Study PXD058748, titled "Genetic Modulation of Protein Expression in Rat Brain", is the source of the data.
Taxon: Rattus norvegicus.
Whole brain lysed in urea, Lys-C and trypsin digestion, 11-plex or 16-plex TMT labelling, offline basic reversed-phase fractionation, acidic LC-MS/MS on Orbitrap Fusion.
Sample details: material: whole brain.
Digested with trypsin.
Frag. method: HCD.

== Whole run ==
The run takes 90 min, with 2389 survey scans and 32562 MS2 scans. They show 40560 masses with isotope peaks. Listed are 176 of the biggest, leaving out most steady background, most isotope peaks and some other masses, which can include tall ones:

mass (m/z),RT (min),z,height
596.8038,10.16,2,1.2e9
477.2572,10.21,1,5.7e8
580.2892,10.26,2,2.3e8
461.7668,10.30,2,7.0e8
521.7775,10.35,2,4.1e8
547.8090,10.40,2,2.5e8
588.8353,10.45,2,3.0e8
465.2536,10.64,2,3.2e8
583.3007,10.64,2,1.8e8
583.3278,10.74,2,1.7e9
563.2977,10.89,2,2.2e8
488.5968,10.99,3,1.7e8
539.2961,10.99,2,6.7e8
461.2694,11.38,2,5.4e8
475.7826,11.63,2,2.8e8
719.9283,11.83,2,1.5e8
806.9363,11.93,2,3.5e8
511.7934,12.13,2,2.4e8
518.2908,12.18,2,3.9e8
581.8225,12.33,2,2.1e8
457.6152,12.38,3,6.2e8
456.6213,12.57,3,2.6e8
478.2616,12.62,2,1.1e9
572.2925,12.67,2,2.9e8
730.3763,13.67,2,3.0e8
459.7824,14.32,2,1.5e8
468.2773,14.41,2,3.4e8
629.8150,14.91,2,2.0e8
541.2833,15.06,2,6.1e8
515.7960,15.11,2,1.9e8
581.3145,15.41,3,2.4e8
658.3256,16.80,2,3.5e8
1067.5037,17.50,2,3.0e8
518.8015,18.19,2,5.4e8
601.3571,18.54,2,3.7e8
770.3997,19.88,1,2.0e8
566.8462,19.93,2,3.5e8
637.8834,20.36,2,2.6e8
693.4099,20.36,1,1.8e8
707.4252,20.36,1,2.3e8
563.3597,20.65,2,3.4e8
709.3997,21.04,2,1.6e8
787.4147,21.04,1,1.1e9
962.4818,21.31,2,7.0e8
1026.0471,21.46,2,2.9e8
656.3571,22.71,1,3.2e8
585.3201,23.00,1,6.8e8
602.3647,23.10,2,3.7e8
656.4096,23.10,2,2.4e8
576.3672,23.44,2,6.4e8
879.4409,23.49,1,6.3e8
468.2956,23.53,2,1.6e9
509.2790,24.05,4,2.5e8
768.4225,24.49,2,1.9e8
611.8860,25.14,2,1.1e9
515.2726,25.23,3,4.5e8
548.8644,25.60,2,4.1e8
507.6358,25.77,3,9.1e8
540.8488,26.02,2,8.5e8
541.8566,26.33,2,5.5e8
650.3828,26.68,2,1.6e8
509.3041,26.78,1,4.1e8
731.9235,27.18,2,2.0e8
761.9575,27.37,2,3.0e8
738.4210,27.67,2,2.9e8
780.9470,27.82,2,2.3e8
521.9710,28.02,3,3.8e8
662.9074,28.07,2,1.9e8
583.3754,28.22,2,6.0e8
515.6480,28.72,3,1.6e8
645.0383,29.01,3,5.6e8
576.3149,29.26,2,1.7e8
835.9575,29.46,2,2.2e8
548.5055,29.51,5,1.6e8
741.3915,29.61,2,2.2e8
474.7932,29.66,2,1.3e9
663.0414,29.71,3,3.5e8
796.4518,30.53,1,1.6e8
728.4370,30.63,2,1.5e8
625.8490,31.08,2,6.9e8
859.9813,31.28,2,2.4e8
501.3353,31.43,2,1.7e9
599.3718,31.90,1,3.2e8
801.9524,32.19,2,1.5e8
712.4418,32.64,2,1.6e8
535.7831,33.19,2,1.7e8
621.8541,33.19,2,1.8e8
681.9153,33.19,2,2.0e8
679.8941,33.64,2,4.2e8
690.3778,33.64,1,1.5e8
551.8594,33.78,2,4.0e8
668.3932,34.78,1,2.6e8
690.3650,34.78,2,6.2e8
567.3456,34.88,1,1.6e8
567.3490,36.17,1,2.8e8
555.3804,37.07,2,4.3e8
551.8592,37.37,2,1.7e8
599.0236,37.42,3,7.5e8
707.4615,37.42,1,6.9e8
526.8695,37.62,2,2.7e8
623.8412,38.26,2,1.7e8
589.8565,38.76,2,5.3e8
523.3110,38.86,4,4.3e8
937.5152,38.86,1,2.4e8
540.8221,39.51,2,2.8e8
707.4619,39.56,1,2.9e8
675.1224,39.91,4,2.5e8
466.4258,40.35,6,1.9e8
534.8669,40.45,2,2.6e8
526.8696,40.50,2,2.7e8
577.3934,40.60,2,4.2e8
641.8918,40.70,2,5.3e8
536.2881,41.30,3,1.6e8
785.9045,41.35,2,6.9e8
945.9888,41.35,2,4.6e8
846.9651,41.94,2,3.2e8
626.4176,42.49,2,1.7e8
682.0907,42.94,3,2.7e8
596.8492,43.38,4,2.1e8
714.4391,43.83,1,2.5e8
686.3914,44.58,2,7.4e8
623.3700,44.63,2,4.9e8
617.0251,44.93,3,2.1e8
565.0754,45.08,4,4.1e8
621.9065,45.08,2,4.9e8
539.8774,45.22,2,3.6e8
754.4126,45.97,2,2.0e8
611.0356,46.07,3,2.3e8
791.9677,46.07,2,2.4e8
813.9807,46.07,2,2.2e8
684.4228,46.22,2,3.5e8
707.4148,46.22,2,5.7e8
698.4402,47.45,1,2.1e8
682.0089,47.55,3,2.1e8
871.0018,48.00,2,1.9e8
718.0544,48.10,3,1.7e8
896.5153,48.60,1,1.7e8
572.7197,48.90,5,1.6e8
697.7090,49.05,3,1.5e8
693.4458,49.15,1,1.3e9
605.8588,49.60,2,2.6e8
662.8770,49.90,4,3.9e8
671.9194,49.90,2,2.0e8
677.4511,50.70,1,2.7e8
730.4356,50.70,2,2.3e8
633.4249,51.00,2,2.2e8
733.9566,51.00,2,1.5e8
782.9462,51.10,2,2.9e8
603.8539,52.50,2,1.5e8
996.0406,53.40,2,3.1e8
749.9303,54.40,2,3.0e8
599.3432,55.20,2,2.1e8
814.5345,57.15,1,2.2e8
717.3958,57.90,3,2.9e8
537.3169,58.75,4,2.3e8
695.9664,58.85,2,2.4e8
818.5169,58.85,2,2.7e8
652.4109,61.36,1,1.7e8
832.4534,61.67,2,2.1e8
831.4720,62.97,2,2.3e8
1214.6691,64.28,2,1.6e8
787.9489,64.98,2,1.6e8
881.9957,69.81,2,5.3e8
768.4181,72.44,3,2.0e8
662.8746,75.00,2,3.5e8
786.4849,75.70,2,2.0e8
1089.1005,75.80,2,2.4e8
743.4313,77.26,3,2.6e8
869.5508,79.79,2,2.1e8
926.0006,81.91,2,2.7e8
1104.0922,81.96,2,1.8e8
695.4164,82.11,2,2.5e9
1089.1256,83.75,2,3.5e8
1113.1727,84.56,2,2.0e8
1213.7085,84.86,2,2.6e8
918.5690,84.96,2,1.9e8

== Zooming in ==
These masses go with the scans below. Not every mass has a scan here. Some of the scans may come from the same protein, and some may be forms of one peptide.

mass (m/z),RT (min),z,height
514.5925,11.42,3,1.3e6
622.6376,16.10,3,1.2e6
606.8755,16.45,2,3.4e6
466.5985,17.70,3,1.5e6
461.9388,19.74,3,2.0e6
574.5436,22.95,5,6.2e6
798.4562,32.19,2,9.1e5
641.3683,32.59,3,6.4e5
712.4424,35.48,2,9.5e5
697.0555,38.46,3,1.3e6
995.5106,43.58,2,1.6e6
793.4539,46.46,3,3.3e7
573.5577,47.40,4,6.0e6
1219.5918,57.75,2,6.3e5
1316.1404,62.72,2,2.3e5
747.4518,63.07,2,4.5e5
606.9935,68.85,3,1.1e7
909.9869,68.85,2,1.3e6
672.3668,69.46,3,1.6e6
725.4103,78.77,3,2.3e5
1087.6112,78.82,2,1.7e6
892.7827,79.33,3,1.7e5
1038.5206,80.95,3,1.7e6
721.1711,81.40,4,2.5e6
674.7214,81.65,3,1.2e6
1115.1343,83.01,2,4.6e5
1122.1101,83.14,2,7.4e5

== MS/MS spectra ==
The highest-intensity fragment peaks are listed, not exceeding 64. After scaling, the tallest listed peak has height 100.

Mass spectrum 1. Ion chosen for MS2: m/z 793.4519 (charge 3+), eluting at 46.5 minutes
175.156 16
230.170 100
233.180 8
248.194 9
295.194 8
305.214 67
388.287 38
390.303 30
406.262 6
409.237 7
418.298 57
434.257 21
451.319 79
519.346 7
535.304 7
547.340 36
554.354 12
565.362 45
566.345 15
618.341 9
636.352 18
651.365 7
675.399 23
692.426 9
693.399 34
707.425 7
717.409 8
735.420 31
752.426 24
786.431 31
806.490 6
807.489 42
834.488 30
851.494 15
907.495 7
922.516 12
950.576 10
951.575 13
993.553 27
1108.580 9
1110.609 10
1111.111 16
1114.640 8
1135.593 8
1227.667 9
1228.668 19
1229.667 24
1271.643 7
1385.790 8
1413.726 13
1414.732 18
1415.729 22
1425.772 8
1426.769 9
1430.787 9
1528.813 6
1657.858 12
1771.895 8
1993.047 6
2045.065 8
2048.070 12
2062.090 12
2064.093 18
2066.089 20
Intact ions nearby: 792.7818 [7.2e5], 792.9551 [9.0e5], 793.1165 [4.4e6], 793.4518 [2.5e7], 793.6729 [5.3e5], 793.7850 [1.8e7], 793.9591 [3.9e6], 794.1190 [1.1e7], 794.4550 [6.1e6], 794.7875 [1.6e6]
Peak annotations:
y1 451.319
y2 565.362
y4 807.489
y5 922.516
y6 993.553
y7 1108.580
y8 1271.643
b1 418.298
b2 547.340
b3 675.399
b4^2 554.354
b6 1385.790
b6^2 693.399
b8^2 786.431
b10^2 907.495
a1 390.303
a2 519.346
intact tag 305.214
Best hit: (+304.21)-IEQK(+304.21)YDADLENK(+304.21)
Conf.: almost certain

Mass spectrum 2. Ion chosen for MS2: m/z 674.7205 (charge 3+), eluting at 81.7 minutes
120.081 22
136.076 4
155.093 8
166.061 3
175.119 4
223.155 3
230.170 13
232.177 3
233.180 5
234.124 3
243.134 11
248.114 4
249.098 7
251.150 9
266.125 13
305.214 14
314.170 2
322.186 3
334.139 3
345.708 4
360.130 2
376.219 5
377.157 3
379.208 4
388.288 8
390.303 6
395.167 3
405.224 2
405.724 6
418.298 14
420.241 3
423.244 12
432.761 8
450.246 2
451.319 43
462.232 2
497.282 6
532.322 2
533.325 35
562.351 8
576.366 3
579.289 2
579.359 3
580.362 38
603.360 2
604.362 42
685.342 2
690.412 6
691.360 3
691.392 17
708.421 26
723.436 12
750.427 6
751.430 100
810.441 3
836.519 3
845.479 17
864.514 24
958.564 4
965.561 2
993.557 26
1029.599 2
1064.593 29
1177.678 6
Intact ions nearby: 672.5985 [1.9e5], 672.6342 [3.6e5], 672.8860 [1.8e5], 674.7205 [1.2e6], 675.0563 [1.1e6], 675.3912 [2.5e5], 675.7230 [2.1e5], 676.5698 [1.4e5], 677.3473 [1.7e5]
Peak annotations:
y1 451.319
y2 580.362
y3 708.421
y4 845.479
y4^2 423.244
y5 958.564
y6 1029.599
y10^3 497.282
b1 418.298
b2 533.325
b3 604.362
b4 751.430
b5 864.514
b6 993.557
b7 1064.593
b8 1177.678
y2-18 562.351
y3-18 690.412
y3-17 691.392
y3-18^2 345.708
a1 390.303
a3 576.366
a4 723.436
a5 836.519
a6 965.561
internal LH-28 223.155
internal IE 243.134
internal LH 251.150
internal HQ 266.125
internal IEA 314.170
internal ALH 322.186
internal DAF 334.139
internal HQE-18 377.157
internal LHQ 379.208
internal HQE 395.167
internal ALHQ 450.246
immonium F 120.081
intact tag 305.214
Best hit: (+304.21)-LDAFIEALHQEK(+304.21)
Conf.: almost certain

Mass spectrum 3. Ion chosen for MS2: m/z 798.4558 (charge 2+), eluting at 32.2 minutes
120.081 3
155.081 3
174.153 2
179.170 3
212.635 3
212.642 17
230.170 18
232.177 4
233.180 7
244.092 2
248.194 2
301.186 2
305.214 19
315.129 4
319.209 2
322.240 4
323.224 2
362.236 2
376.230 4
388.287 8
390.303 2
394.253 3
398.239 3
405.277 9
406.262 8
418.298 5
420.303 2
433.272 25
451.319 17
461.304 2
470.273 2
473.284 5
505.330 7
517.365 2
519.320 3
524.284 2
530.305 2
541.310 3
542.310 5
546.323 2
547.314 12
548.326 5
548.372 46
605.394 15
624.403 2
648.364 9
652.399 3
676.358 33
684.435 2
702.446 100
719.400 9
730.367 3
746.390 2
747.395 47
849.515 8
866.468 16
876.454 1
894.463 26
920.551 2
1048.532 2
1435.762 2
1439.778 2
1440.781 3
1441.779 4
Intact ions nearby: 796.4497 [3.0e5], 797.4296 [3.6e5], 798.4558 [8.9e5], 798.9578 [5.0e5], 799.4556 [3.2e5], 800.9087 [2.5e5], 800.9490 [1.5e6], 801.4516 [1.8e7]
Peak annotations:
y1 451.319
y2 548.372
y3 605.394
y4 702.446
y5 849.515
y6 920.551
b1 433.272
b2 547.314
b3 676.358
b4 747.395
b5 894.463
b7 1048.532
y4-18 684.435
b4-17 730.367
b5-18 876.454
a1 405.277
a2 519.320
a3 648.364
a4 719.400
a5 866.468
internal PG 155.081
internal NE 244.092
internal NEA 315.129
immonium F 120.081
intact tag 305.214
Best hit: (+304.21)-QNEAFPGPK(+304.21)
Conf.: almost certain

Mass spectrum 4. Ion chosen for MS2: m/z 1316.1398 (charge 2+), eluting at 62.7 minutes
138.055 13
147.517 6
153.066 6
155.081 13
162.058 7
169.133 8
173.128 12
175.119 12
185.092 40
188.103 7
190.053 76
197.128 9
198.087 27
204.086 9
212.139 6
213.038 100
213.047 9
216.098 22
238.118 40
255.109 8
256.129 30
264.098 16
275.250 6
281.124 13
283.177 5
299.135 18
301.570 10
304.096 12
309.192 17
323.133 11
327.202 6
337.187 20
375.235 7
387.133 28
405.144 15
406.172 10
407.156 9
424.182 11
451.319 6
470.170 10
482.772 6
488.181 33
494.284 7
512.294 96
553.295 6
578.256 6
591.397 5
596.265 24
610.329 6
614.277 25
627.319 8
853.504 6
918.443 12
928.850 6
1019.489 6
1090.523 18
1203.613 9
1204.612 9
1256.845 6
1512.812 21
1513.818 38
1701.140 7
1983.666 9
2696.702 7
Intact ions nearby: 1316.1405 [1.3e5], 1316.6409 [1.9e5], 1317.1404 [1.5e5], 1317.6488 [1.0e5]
Peak annotations:
y1 175.119
y3 375.235
y4 512.294
y5 627.319
y8 918.443
y9 1019.489
y10 1090.523
y11 1203.613
y14 1512.812
b1 190.053
b2 304.096
b3 405.144
y4-18 494.284
b3-18 387.133
b4-18 488.181
b6-64 596.265
a1 162.058
internal TPG-18 238.118
internal TPG 256.129
internal AGYD 407.156
y11 isotope 1204.612
y14 isotope 1513.818
Best hit: (+42.01)-M(+15.99)NTTPGTVGSDPVILATAGYDHTVR
Conf.: almost certain

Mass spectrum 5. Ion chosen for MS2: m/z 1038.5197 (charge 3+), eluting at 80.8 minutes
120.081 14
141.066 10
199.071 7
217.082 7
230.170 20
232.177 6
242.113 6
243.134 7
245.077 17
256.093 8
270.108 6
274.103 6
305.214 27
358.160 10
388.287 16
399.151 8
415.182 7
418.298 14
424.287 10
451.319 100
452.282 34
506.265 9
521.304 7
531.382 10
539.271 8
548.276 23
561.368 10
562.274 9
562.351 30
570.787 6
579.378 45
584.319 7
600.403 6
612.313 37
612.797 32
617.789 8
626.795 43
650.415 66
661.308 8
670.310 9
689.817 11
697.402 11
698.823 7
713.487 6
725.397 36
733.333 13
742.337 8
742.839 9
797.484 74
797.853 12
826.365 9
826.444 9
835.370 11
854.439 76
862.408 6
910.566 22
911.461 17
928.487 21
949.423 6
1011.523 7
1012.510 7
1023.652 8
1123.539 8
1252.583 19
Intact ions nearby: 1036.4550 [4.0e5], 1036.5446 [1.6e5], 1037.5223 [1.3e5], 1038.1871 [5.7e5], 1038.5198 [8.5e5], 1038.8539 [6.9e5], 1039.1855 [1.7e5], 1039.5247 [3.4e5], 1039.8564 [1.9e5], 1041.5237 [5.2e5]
Peak annotations:
y1 451.319
y2 579.378
y3 650.415
y4 797.484
y5 910.566
y6 1023.652
b1 452.282
b2 612.313
b3 725.397
b4 854.439
b5 911.461
y2-18 561.368
y2-17 562.351
b7-64 1123.539
b8-64 1252.583
a1 424.287
a2 584.319
a3 697.402
a4 826.444
internal ES-18 199.071
internal ES 217.082
internal LE 243.134
internal DE 245.077
internal ESG-18 256.093
internal ESG 274.103
internal LDE 358.160
internal EGLD 415.182
immonium F 120.081
intact tag 305.214
Best hit: (+304.21)-FC(+57.02)LEGM(+15.99)EESGSEGLDELIFAQK(+304.21)
Conf.: highly likely

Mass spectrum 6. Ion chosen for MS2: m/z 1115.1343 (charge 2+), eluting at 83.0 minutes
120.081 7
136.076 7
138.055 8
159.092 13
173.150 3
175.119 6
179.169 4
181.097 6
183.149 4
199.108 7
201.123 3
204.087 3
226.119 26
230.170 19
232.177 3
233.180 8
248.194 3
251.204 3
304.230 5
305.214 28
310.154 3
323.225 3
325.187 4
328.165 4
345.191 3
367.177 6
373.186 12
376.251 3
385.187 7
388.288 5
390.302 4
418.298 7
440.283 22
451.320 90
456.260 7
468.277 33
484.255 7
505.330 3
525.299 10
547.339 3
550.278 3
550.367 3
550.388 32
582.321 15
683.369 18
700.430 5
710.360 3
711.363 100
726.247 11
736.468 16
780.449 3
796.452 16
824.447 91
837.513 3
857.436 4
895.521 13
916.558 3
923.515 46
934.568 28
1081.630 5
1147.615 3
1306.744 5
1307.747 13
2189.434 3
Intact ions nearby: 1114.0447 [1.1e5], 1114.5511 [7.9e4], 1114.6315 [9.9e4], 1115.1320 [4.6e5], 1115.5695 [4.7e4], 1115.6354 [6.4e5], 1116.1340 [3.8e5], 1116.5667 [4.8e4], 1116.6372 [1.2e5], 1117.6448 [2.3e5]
Peak annotations:
y1 451.320
y2 550.388
y3 736.468
y4 837.513
y5 934.568
y6 1081.630
y8 1306.744
b1 468.277
b2 525.299
b3 582.321
b4 711.363
b5 824.447
b6 923.515
y5-18 916.558
a1 440.283
a4 683.369
a5 796.452
a6 895.521
internal PT-18 181.097
internal PT 199.108
internal PQ 226.119
internal VPQ 325.187
internal PTW-18 367.177
internal PQF 373.186
internal PTW 385.187
internal PTWV 484.255
immonium F 120.081
immonium Y 136.076
immonium W 159.092
intact tag 305.214
Best hit: (+304.21)-YGGELVPQFPTWVK(+304.21)
Conf.: almost certain

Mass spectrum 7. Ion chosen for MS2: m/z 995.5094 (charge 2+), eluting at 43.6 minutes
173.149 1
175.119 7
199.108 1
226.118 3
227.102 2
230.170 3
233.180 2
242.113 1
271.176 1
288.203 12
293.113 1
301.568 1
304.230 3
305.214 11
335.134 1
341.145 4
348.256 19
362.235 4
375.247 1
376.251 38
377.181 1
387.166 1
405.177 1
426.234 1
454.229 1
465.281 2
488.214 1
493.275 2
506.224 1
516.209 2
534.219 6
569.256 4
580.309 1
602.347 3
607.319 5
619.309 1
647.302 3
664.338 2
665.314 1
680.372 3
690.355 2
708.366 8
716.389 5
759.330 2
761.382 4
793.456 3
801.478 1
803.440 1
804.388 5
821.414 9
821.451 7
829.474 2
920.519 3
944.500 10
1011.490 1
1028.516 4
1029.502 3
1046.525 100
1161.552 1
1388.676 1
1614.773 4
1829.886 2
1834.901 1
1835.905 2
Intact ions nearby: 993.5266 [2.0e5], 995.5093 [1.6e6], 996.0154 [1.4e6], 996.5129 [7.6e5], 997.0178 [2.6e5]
Peak annotations:
y1 175.119
y2 288.203
y4 580.309
y7 821.414
y9 1046.525
y10 1161.552
y12 1388.676
y14 1614.773
b1 376.251
b3 602.347
b4 716.389
b5 829.474
b6 944.500
y2-17 271.176
y7-17 804.388
y9-18 1028.516
y9-17 1029.502
a1 348.256
a5 801.478
internal PE-28 199.108
internal PQ 226.118
internal PE 227.102
internal PGS 242.113
internal YE 293.113
internal PEN 341.145
internal PGSY 405.177
internal PENI 454.229
internal PGSYE 534.219
internal PENID 569.256
internal PGSYEI 647.302
intact tag 305.214
Best hit: (+304.21)-APENIDPQPGSYEIR
Conf.: almost certain

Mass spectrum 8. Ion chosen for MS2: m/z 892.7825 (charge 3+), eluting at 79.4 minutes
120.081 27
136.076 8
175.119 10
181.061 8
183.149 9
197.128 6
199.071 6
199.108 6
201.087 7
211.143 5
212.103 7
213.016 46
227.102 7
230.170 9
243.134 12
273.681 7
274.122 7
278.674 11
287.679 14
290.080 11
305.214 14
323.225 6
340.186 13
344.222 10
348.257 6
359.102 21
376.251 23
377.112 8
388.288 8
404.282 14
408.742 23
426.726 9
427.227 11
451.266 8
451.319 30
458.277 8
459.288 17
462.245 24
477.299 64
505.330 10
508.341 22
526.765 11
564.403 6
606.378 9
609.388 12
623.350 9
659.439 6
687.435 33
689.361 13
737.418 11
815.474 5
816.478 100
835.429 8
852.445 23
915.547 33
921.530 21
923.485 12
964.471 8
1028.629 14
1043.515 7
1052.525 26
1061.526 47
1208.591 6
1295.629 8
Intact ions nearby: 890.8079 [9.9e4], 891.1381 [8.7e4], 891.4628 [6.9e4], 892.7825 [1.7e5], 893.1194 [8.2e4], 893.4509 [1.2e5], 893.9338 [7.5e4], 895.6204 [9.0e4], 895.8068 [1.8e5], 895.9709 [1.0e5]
Peak annotations:
y1 175.119
y3 451.266
y5 623.350
b1 376.251
b2 477.299
b4 687.435
b5 816.478
b6 915.547
b7 1028.629
y7-64 835.429
y8-64 964.471
y9-64 1061.526
y10-64 1208.591
y11-64 1295.629
b2-18 459.288
a1 348.257
a4 659.439
internal PIE 340.186
internal C(+57.02)ES-18 359.102
internal C(+57.02)ES 377.112
immonium F 120.081
immonium Y 136.076
intact tag 305.214
Best hit: (+304.21)-ATPIEVLC(+57.02)ESFPEEM(+15.99)ATYLR
Conf.: highly likely

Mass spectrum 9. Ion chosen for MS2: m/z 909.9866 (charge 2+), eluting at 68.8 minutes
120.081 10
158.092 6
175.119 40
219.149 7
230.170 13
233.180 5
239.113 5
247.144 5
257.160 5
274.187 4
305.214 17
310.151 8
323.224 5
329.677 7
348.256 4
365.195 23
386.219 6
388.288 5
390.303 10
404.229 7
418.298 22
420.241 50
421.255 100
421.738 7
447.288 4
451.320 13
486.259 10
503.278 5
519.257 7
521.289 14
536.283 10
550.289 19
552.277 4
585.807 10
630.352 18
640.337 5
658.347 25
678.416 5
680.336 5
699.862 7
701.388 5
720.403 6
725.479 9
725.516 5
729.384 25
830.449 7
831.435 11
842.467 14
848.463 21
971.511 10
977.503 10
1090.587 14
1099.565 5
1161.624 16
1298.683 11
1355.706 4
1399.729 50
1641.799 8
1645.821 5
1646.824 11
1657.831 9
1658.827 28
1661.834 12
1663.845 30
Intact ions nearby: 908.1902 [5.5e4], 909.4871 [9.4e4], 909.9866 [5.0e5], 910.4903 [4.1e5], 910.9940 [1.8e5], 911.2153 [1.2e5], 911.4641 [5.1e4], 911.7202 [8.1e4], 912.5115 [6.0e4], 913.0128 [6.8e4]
Peak annotations:
y1 175.119
y2 274.187
y3 421.255
y4 536.283
y6 720.403
y7 848.463
y8 977.503
y9 1090.587
y10 1161.624
y11 1298.683
y12 1399.729
b1 420.241
b2 521.289
b3 658.347
b4 729.384
b5 842.467
b6 971.511
b6^2 486.259
b7 1099.565
b7^2 550.289
b8^2 585.807
b10^2 699.862
y1-17 158.092
y2-17 257.160
y3-17 404.229
y4-17 519.257
y7-18 830.449
y7-17 831.435
b2-18 503.278
b3-18 640.337
a3 630.352
a4 701.388
internal FV-28 219.149
internal TH 239.113
internal FV 247.144
internal THA 310.151
immonium F 120.081
intact tag 305.214
Best hit: (+304.21)-DTHALEQALDFVR
Conf.: almost certain

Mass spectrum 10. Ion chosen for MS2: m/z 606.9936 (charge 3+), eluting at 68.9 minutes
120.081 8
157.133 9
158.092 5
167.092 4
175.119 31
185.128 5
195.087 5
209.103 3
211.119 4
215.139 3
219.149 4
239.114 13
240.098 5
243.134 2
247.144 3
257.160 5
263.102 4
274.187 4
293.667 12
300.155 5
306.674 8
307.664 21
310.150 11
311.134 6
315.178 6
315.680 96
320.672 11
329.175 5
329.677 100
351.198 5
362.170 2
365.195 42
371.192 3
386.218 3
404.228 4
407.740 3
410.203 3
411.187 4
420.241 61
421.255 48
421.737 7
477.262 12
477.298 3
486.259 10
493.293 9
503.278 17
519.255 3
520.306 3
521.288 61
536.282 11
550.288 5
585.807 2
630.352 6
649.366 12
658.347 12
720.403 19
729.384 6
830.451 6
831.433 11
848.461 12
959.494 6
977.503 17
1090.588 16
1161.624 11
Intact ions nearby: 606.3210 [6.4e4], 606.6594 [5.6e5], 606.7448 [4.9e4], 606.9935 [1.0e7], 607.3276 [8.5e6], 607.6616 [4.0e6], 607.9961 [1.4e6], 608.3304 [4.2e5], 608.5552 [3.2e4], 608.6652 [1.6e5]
Same neutral mass as scan 9, in a different charge state and at about the same time. Shared peaks include scan 9's y2, y3, y4, y6, y7, y8, y9 and y10.
Peak annotations:
y1 175.119
y2 274.187
y3 421.255
y4 536.282
y5 649.366
y6 720.403
y7 848.461
y8 977.503
y9 1090.588
y10 1161.624
b1 420.241
b2 521.288
b3 658.347
b3^2 329.677
b4 729.384
b4^2 365.195
b5^2 421.737
b6^2 486.259
b7^2 550.288
b8^2 585.807
y1-17 158.092
y2-17 257.160
y3-17 404.228
y4-17 519.255
y7-18 830.451
y7-17 831.433
y8-18 959.494
b2-18 503.278
b3-18^2 320.672
a2 493.293
a3 630.352
internal AL-28 157.133
internal AL 185.128
internal HA 209.103
internal TH-28 211.119
internal LE-28 215.139
internal FV-28 219.149
internal TH 239.114
internal LE 243.134
internal FV 247.144
internal DF 263.102
internal ALD 300.155
internal THA 310.150
internal DFV 362.170
internal LEQ 371.192
immonium F 120.081
Best hit: (+304.21)-DTHALEQALDFVR
Conf.: almost certain

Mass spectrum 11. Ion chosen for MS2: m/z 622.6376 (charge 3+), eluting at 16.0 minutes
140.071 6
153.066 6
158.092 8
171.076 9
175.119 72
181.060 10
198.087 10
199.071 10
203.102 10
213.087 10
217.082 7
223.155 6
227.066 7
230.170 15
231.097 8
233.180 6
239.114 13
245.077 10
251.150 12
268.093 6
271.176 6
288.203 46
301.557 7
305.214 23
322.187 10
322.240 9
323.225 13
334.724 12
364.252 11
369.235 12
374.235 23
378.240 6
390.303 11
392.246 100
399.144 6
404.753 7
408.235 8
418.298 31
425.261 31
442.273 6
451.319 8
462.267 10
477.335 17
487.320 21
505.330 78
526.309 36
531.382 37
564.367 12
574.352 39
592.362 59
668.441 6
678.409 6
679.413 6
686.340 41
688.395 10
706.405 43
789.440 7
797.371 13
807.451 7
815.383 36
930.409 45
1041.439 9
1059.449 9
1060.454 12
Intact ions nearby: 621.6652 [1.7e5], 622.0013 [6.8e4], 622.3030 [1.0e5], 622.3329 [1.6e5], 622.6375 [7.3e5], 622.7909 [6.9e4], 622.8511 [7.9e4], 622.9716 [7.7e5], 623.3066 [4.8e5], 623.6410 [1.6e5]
Peak annotations:
y1 175.119
y2 288.203
y3 425.261
y4 526.309
y5 686.340
y6 815.383
y7 930.409
y8 1059.449
b1 392.246
b2 505.330
b3 592.362
b4 706.405
b5 807.451
y1-17 158.092
y2-17 271.176
y3-17 408.235
y6-18 797.371
y8-18 1041.439
b2-18 487.320
b3-18 574.352
b4-18 688.395
b5-18 789.440
a1 364.252
a2 477.335
a3 564.367
a4 678.409
internal TE-28 203.102
internal TE-18 213.087
internal ED-28 217.082
internal HL-28 223.155
internal ED-18 227.066
internal TE 231.097
internal TH 239.114
internal ED 245.077
internal HL 251.150
internal C(+57.02)TH 399.144
intact tag 305.214
Best hit: (+304.21)-SLSNTEDEC(+57.02)THLR
Conf.: almost certain

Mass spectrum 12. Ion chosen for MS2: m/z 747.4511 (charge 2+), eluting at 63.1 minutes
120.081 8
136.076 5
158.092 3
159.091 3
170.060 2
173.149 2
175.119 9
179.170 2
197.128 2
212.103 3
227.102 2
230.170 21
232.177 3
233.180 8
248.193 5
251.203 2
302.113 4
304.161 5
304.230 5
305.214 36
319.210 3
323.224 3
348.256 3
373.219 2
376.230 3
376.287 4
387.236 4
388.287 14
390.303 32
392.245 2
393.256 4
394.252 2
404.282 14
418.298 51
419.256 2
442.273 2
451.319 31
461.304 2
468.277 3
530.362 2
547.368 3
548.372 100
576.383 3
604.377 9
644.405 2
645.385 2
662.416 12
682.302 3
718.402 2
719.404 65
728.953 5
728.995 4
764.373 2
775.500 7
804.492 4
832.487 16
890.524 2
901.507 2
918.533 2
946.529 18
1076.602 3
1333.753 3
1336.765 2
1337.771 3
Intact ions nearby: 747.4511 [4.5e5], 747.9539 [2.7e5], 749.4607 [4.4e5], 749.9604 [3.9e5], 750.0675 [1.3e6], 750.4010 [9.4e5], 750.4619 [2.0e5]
Peak annotations:
y1 451.319
y2 548.372
y3 662.416
y4 775.500
y5 890.524
y6 1076.602
b1 418.298
b2 604.377
b3 719.404
b4 832.487
b5 946.529
y2-18 530.362
y3-18 644.405
y3-17 645.385
a1 390.303
a2 576.383
a4 804.492
a5 918.533
internal NP 212.103
internal WD 302.113
immonium W 159.091
intact tag 305.214
Best hit: (+304.21)-LWDINPK(+304.21)
Conf.: almost certain

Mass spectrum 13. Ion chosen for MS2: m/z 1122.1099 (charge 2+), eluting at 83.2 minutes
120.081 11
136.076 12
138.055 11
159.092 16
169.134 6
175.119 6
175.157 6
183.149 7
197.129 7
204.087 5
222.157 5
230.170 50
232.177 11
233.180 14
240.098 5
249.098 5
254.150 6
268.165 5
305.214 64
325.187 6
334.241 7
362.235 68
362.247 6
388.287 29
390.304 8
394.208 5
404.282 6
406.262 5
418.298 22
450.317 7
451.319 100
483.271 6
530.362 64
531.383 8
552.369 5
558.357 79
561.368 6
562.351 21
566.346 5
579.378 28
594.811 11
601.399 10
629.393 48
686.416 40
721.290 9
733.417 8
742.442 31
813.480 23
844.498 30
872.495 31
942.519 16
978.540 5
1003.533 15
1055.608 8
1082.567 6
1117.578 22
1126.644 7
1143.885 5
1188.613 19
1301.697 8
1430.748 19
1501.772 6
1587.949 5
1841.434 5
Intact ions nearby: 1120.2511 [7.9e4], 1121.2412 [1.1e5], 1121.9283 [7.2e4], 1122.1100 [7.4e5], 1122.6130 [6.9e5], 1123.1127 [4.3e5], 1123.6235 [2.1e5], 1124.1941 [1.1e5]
Peak annotations:
y1 451.319
y2 579.378
y3 742.442
y4 813.480
y5 942.519
y6 1055.608
y7 1126.644
b1 362.235
b3 558.357
b4 629.393
b5 686.416
b6 872.495
b7 1003.533
b8 1117.578
b9 1188.613
b10 1301.697
b11 1430.748
b12 1501.772
y2-18 561.368
y2-17 562.351
a1 334.241
a3 530.362
a4 601.399
a6 844.498
internal PV-28 169.134
internal PV 197.129
internal PVA 268.165
internal PVAG 325.187
immonium Y 136.076
immonium W 159.092
intact tag 305.214
Best hit: (+304.21)-GPVAGWMNALEAYQK(+304.21)
Conf.: almost certain

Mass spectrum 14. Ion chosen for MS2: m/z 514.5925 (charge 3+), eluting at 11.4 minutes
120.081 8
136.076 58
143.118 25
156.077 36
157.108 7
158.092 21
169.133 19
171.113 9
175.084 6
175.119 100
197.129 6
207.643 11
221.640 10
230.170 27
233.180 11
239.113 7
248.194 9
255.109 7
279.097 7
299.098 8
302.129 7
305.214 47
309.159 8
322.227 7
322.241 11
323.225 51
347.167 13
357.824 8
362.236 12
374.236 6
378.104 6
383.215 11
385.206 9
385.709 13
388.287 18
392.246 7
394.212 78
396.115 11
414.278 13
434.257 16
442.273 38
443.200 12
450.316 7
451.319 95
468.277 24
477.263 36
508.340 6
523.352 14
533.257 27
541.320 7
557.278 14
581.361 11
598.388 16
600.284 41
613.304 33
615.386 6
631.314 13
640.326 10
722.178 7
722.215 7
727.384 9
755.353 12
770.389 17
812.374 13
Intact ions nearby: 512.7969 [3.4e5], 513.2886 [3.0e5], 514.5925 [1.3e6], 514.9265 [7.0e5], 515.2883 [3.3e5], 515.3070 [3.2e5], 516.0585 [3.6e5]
Peak annotations:
y1 175.119
y3 347.167
y6^2 309.159
y8^2 394.212
y10^2 533.257
b1 362.236
b2 477.263
b3 640.326
b4 755.353
b5 812.374
y1-18 157.108
y1-17 158.092
y6-17 600.284
y8-17 770.389
y8-18^2 385.206
immonium Y 136.076
intact tag 305.214
Best hit: (+304.21)-GDYDGIGGRGDR
Conf.: almost certain

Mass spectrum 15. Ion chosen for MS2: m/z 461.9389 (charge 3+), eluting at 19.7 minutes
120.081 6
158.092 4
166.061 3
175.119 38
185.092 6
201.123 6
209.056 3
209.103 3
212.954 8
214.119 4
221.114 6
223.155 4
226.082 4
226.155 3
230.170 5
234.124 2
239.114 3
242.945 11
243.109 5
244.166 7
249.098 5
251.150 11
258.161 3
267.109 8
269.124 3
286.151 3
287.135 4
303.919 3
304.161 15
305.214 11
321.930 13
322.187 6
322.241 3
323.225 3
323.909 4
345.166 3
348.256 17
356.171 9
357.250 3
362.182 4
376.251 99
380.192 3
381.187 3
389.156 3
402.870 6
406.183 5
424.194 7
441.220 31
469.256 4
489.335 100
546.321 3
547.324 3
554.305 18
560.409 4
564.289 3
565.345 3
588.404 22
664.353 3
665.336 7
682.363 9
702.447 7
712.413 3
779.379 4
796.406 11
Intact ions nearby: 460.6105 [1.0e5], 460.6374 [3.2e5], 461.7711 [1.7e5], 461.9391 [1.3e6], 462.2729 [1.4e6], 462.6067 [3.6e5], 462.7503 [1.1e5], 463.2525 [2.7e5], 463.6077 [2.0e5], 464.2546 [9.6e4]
Peak annotations:
y1 175.119
y2 304.161
y3 441.220
y3^2 221.114
y4 554.305
y5 682.363
y6 796.406
b1 376.251
b2 489.335
b3 588.404
b4 702.447
y1-17 158.092
y2-18 286.151
y2-17 287.135
y3-17 424.194
y5-18 664.353
y5-17 665.336
y6-17 779.379
a1 348.256
a3 560.409
internal VN 214.119
internal LH-28 223.155
internal HE-28 239.114
internal NQ 243.109
internal HE-18 249.098
internal LH 251.150
internal HE 267.109
internal LHE-18 362.182
internal LHE 380.192
intact tag 305.214
Best hit: (+304.21)-ALVNQLHER
Conf.: almost certain

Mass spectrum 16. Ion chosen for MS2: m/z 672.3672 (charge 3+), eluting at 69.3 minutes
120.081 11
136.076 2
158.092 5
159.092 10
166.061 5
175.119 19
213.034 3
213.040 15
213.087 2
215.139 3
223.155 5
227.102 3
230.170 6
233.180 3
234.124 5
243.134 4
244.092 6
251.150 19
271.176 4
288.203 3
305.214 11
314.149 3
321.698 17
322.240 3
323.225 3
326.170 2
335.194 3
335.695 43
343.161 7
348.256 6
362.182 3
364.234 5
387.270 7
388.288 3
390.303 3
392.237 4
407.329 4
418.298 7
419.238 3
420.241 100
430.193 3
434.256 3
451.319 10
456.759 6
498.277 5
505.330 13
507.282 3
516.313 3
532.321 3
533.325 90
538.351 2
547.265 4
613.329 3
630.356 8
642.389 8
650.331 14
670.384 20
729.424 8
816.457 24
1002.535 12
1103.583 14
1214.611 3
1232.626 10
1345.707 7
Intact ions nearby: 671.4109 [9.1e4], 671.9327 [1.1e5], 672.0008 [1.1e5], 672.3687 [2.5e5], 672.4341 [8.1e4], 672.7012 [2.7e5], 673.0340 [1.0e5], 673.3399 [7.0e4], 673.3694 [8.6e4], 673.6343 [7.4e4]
Peak annotations:
y1 175.119
y2 288.203
y3 387.270
y4 516.313
y5 630.356
y6 729.424
y7 816.457
y8 1002.535
y9 1103.583
y10 1232.626
y11 1345.707
b1 420.241
b2 533.325
b3 670.384
b3^2 335.695
b4^2 392.237
b5^2 456.759
b6^2 507.282
y1-17 158.092
y2-17 271.176
y5-17 613.329
y10-18 1214.611
b6-18^2 498.277
a2 505.330
a3 642.389
internal LE-28 215.139
internal IH-28 223.155
internal LE 243.134
internal NE 244.092
internal IH 251.150
internal VNE 343.161
internal IHL 364.234
internal SVNE 430.193
immonium W 159.092
intact tag 305.214
Best hit: (+304.21)-DIHLETWSVNEVLR
Conf.: almost certain

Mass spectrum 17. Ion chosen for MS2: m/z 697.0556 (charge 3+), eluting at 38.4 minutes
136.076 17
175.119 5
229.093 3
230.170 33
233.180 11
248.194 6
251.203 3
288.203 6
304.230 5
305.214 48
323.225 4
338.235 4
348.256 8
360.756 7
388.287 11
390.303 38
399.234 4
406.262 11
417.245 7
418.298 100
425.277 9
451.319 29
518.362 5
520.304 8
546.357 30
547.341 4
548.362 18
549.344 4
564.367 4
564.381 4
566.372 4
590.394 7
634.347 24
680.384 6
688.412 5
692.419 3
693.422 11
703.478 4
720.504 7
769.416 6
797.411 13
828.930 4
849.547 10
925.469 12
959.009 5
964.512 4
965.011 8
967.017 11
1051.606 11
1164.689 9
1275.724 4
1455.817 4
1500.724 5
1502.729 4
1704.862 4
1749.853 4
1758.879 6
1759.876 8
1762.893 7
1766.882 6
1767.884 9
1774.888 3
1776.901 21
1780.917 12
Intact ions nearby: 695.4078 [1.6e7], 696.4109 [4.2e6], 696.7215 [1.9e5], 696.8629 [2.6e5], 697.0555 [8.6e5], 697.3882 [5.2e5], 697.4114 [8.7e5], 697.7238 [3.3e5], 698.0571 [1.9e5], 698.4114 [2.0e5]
Peak annotations:
y1 451.319
y3 720.504
y3^2 360.756
y4 849.547
y4^2 425.277
y6 1051.606
y7 1164.689
y9 1455.817
b1 406.262
b2 520.304
b3 634.347
b4 797.411
b5 925.469
y2-17 590.394
y3-17 703.478
y8-17 1275.724
a4 769.416
internal ELR 399.234
immonium Y 136.076
intact tag 305.214
Best hit: (+304.21)-TNNYQLSDELRK(+304.21)
Conf.: almost certain

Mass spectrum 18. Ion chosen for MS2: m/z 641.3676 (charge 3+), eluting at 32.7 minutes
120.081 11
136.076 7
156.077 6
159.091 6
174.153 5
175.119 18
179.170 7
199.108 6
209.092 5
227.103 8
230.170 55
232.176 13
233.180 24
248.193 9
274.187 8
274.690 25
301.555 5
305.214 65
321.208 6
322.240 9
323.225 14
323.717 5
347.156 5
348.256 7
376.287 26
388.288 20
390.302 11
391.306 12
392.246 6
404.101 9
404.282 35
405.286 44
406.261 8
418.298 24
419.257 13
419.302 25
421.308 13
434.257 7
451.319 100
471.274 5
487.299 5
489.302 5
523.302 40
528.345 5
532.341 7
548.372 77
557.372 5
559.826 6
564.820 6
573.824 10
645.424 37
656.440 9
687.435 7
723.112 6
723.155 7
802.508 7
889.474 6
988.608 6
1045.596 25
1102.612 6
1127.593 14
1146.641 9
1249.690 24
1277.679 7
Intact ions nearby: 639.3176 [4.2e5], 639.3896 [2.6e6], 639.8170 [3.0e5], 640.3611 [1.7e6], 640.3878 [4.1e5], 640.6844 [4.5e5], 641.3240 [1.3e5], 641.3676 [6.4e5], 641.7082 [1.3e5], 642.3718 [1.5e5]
Peak annotations:
y1 451.319
y2 548.372
y2^2 274.690
y3 645.424
b4 802.508
b6 1045.596
b6^2 523.302
b7 1146.641
b7^2 573.824
b8 1277.679
b2-17 557.372
b3-17 656.440
b7-18^2 564.820
a8 1249.690
intact tag 305.214
Best hit: (+304.21)-RIVEQDTMPPK(+304.21)
Conf.: highly likely

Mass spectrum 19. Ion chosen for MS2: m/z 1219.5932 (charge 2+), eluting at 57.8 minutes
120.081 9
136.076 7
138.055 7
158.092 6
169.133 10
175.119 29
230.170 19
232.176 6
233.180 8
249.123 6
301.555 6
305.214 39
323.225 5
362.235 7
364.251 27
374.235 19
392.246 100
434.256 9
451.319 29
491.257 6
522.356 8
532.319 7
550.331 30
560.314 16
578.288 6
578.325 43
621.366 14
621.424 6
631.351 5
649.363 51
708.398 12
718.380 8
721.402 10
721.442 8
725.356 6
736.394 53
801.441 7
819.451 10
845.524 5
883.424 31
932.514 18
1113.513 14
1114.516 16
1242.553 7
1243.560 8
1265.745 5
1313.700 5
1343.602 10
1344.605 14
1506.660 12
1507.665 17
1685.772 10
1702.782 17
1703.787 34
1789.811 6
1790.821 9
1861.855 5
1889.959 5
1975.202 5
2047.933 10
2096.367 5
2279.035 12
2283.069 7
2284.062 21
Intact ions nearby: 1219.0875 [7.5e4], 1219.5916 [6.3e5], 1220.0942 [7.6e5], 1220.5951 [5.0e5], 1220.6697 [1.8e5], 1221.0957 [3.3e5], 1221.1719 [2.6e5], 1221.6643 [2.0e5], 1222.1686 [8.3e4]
Peak annotations:
y1 175.119
y4 491.257
y5 578.288
y6 725.356
y8 883.424
y10 1113.513
y11 1242.553
y12 1343.602
y13 1506.660
y15 1702.782
y16 1789.811
b1 392.246
b2 578.325
b3 649.363
b4 736.394
b6 932.514
y1-17 158.092
y15-17 1685.772
b2-18 560.314
b3-18 631.351
b4-18 718.380
a1 364.251
a2 550.331
a3 621.366
a4 708.398
internal TF 249.123
immonium F 120.081
immonium Y 136.076
intact tag 305.214
y10 isotope 1114.516
y11 isotope 1243.560
y12 isotope 1344.605
y13 isotope 1507.665
y15 isotope 1703.787
y16 isotope 1790.821
Best hit: (+304.21)-SWASPVYTETEGTFSSTQR
Conf.: almost certain

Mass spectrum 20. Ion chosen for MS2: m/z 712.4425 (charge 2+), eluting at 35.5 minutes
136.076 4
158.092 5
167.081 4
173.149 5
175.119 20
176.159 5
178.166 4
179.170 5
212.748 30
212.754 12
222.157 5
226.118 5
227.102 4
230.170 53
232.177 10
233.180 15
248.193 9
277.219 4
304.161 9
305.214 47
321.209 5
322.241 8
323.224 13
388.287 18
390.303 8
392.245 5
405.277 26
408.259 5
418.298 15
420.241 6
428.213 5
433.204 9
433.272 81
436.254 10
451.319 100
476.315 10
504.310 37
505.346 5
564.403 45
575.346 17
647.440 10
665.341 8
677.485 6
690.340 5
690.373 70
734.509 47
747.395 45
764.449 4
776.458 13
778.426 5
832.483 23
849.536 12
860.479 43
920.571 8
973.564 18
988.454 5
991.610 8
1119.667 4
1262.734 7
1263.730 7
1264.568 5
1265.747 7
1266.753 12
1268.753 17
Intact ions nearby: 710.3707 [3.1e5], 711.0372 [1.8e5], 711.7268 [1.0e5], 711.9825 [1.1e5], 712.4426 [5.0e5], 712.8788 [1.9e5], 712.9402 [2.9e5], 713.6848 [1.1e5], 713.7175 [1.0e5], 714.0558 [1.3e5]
Peak annotations:
y1 451.319
y2 564.403
y3 677.485
y4 734.509
y5 849.536
y6 920.571
y7 991.610
b1 433.272
b2 504.310
b3 575.346
b4 690.373
b5 747.395
b6 860.479
b7 973.564
a1 405.277
a2 476.315
a6 832.483
intact tag 305.214
Best hit: (+304.21)-QAADGIIK(+304.21)
Conf.: almost certain

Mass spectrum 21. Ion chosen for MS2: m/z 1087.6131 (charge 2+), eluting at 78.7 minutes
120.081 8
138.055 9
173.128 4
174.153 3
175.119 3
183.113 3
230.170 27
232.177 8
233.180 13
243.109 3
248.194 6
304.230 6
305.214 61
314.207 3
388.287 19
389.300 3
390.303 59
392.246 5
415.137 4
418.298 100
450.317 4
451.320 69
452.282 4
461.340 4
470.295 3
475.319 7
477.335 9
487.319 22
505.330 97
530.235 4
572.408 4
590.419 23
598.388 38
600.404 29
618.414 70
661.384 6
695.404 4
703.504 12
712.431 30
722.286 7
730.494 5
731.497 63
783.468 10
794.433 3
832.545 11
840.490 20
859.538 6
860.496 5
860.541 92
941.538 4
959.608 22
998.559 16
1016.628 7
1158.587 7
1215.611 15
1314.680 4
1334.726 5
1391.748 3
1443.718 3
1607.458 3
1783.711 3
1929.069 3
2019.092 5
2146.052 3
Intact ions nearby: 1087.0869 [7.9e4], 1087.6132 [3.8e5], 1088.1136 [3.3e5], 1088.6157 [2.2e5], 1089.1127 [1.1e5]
Peak annotations:
y1 451.320
y2 598.388
y3 712.431
y4 783.468
y5 840.490
y6 941.538
y7 998.559
y8 1158.587
y9 1215.611
y10 1314.680
y11 1443.718
b1 418.298
b2 505.330
b3 618.414
b4 731.497
b5 860.541
b6 959.608
b7 1016.628
b10 1334.726
b11 1391.748
y3-17 695.404
b2-18 487.319
b3-18 600.404
a1 390.303
a2 477.335
a3 590.419
a4 703.504
a5 832.545
internal GAN 243.109
internal SLL 314.207
immonium F 120.081
intact tag 305.214
Best hit: (+304.21)-LSLLEVGC(+57.02)GTGANFK(+304.21)
Conf.: almost certain

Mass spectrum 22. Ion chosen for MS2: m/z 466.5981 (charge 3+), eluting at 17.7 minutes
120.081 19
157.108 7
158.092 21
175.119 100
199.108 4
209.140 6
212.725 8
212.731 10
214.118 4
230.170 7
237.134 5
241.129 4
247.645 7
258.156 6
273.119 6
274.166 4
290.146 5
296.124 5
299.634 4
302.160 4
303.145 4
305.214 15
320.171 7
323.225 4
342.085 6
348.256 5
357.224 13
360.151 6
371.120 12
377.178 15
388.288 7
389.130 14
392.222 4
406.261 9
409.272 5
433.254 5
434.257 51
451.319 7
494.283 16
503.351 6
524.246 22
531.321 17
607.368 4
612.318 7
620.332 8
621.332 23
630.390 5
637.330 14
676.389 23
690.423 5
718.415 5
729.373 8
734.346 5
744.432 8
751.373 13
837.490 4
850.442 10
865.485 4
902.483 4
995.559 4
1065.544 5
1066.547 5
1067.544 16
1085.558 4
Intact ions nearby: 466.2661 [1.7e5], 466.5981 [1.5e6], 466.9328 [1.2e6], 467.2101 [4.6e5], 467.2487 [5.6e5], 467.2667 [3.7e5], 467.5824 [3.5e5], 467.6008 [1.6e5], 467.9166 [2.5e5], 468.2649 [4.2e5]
Peak annotations:
y1 175.119
y2 290.146
y3 377.178
y4 524.246
y5 637.330
y6 751.373
y7 850.442
y1-18 157.108
y1-17 158.092
y2-17 273.119
y3-17 360.151
y6-17 734.346
b2-17 531.321
b3-17 630.390
b4-17 744.432
immonium F 120.081
intact tag 305.214
Best hit: (+304.21)-SRVNLFSDR
Conf.: almost certain

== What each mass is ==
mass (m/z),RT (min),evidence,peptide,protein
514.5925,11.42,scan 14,(+304.21)-GDYDGIGGRGDR,Ddx3x
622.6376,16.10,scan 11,(+304.21)-SLSNTEDEC(+57.02)THLR,Slmap
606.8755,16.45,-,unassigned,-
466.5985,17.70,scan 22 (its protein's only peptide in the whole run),(+304.21)-SRVNLFSDR,Thy1 (rests on one peptide)
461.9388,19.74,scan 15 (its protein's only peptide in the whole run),(+304.21)-ALVNQLHER,Mccc2 (rests on one peptide)
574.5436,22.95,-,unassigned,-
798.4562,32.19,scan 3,(+304.21)-QNEAFPGPK(+304.21),Atg2a
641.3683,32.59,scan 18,(+304.21)-RIVEQDTMPPK(+304.21),Ddx3x
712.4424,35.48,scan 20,(+304.21)-QAADGIIK(+304.21),Ift74
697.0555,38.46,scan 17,(+304.21)-TNNYQLSDELRK(+304.21),Gripap1
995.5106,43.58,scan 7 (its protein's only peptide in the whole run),(+304.21)-APENIDPQPGSYEIR,Hebp2 (rests on one peptide)
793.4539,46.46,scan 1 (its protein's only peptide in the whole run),(+304.21)-IEQK(+304.21)YDADLENK(+304.21),Tagln3 (rests on one peptide)
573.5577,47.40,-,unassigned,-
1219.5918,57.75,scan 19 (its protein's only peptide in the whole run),(+304.21)-SWASPVYTETEGTFSSTQR,Lmo7 (rests on one peptide)
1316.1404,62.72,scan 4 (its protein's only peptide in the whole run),(+42.01)-M(+15.99)NTTPGTVGSDPVILATAGYDHTVR,Mlst8 (rests on one peptide)
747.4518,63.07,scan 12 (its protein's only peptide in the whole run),(+304.21)-LWDINPK(+304.21),Ttc3 (rests on one peptide)
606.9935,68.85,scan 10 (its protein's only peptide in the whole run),(+304.21)-DTHALEQALDFVR,Grm2 (rests on one peptide)
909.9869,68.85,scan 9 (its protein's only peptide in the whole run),(+304.21)-DTHALEQALDFVR,Grm2 (rests on one peptide)
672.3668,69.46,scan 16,(+304.21)-DIHLETWSVNEVLR,Atg2a
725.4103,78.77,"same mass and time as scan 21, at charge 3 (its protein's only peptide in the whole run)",(+304.21)-LSLLEVGC(+57.02)GTGANFK(+304.21),Tmt1a (rests on one peptide)
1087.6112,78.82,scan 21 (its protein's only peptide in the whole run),(+304.21)-LSLLEVGC(+57.02)GTGANFK(+304.21),Tmt1a (rests on one peptide)
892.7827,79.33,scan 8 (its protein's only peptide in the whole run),(+304.21)-ATPIEVLC(+57.02)ESFPEEM(+15.99)ATYLR,Csnk1g2 (rests on one peptide)
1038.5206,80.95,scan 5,(+304.21)-FC(+57.02)LEGM(+15.99)EESGSEGLDELIFAQK(+304.21),Cndp2
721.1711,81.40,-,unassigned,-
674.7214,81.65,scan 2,(+304.21)-LDAFIEALHQEK(+304.21),Opa1
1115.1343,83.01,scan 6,(+304.21)-YGGELVPQFPTWVK(+304.21),Flnb
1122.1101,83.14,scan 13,(+304.21)-GPVAGWMNALEAYQK(+304.21),Cndp2

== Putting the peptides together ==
- Scans 3 and 16: 2 peptides of Autophagy related 2A (Atg2a, A0A8I6A310). These scans cover residues 51-64 and 267-275 of its 1944 residues.
- Scans 5 and 13: 2 peptides of Cytosolic non-specific dipeptidase (Cndp2, Q6Q0N1). These scans cover residues 135-149 and 160-181 of its 475 residues.
- Scans 14 and 18: 2 peptides of RNA helicase (Ddx3x, W8BZ34). These scans cover residues 102-113 and 363-373 of its 658 residues.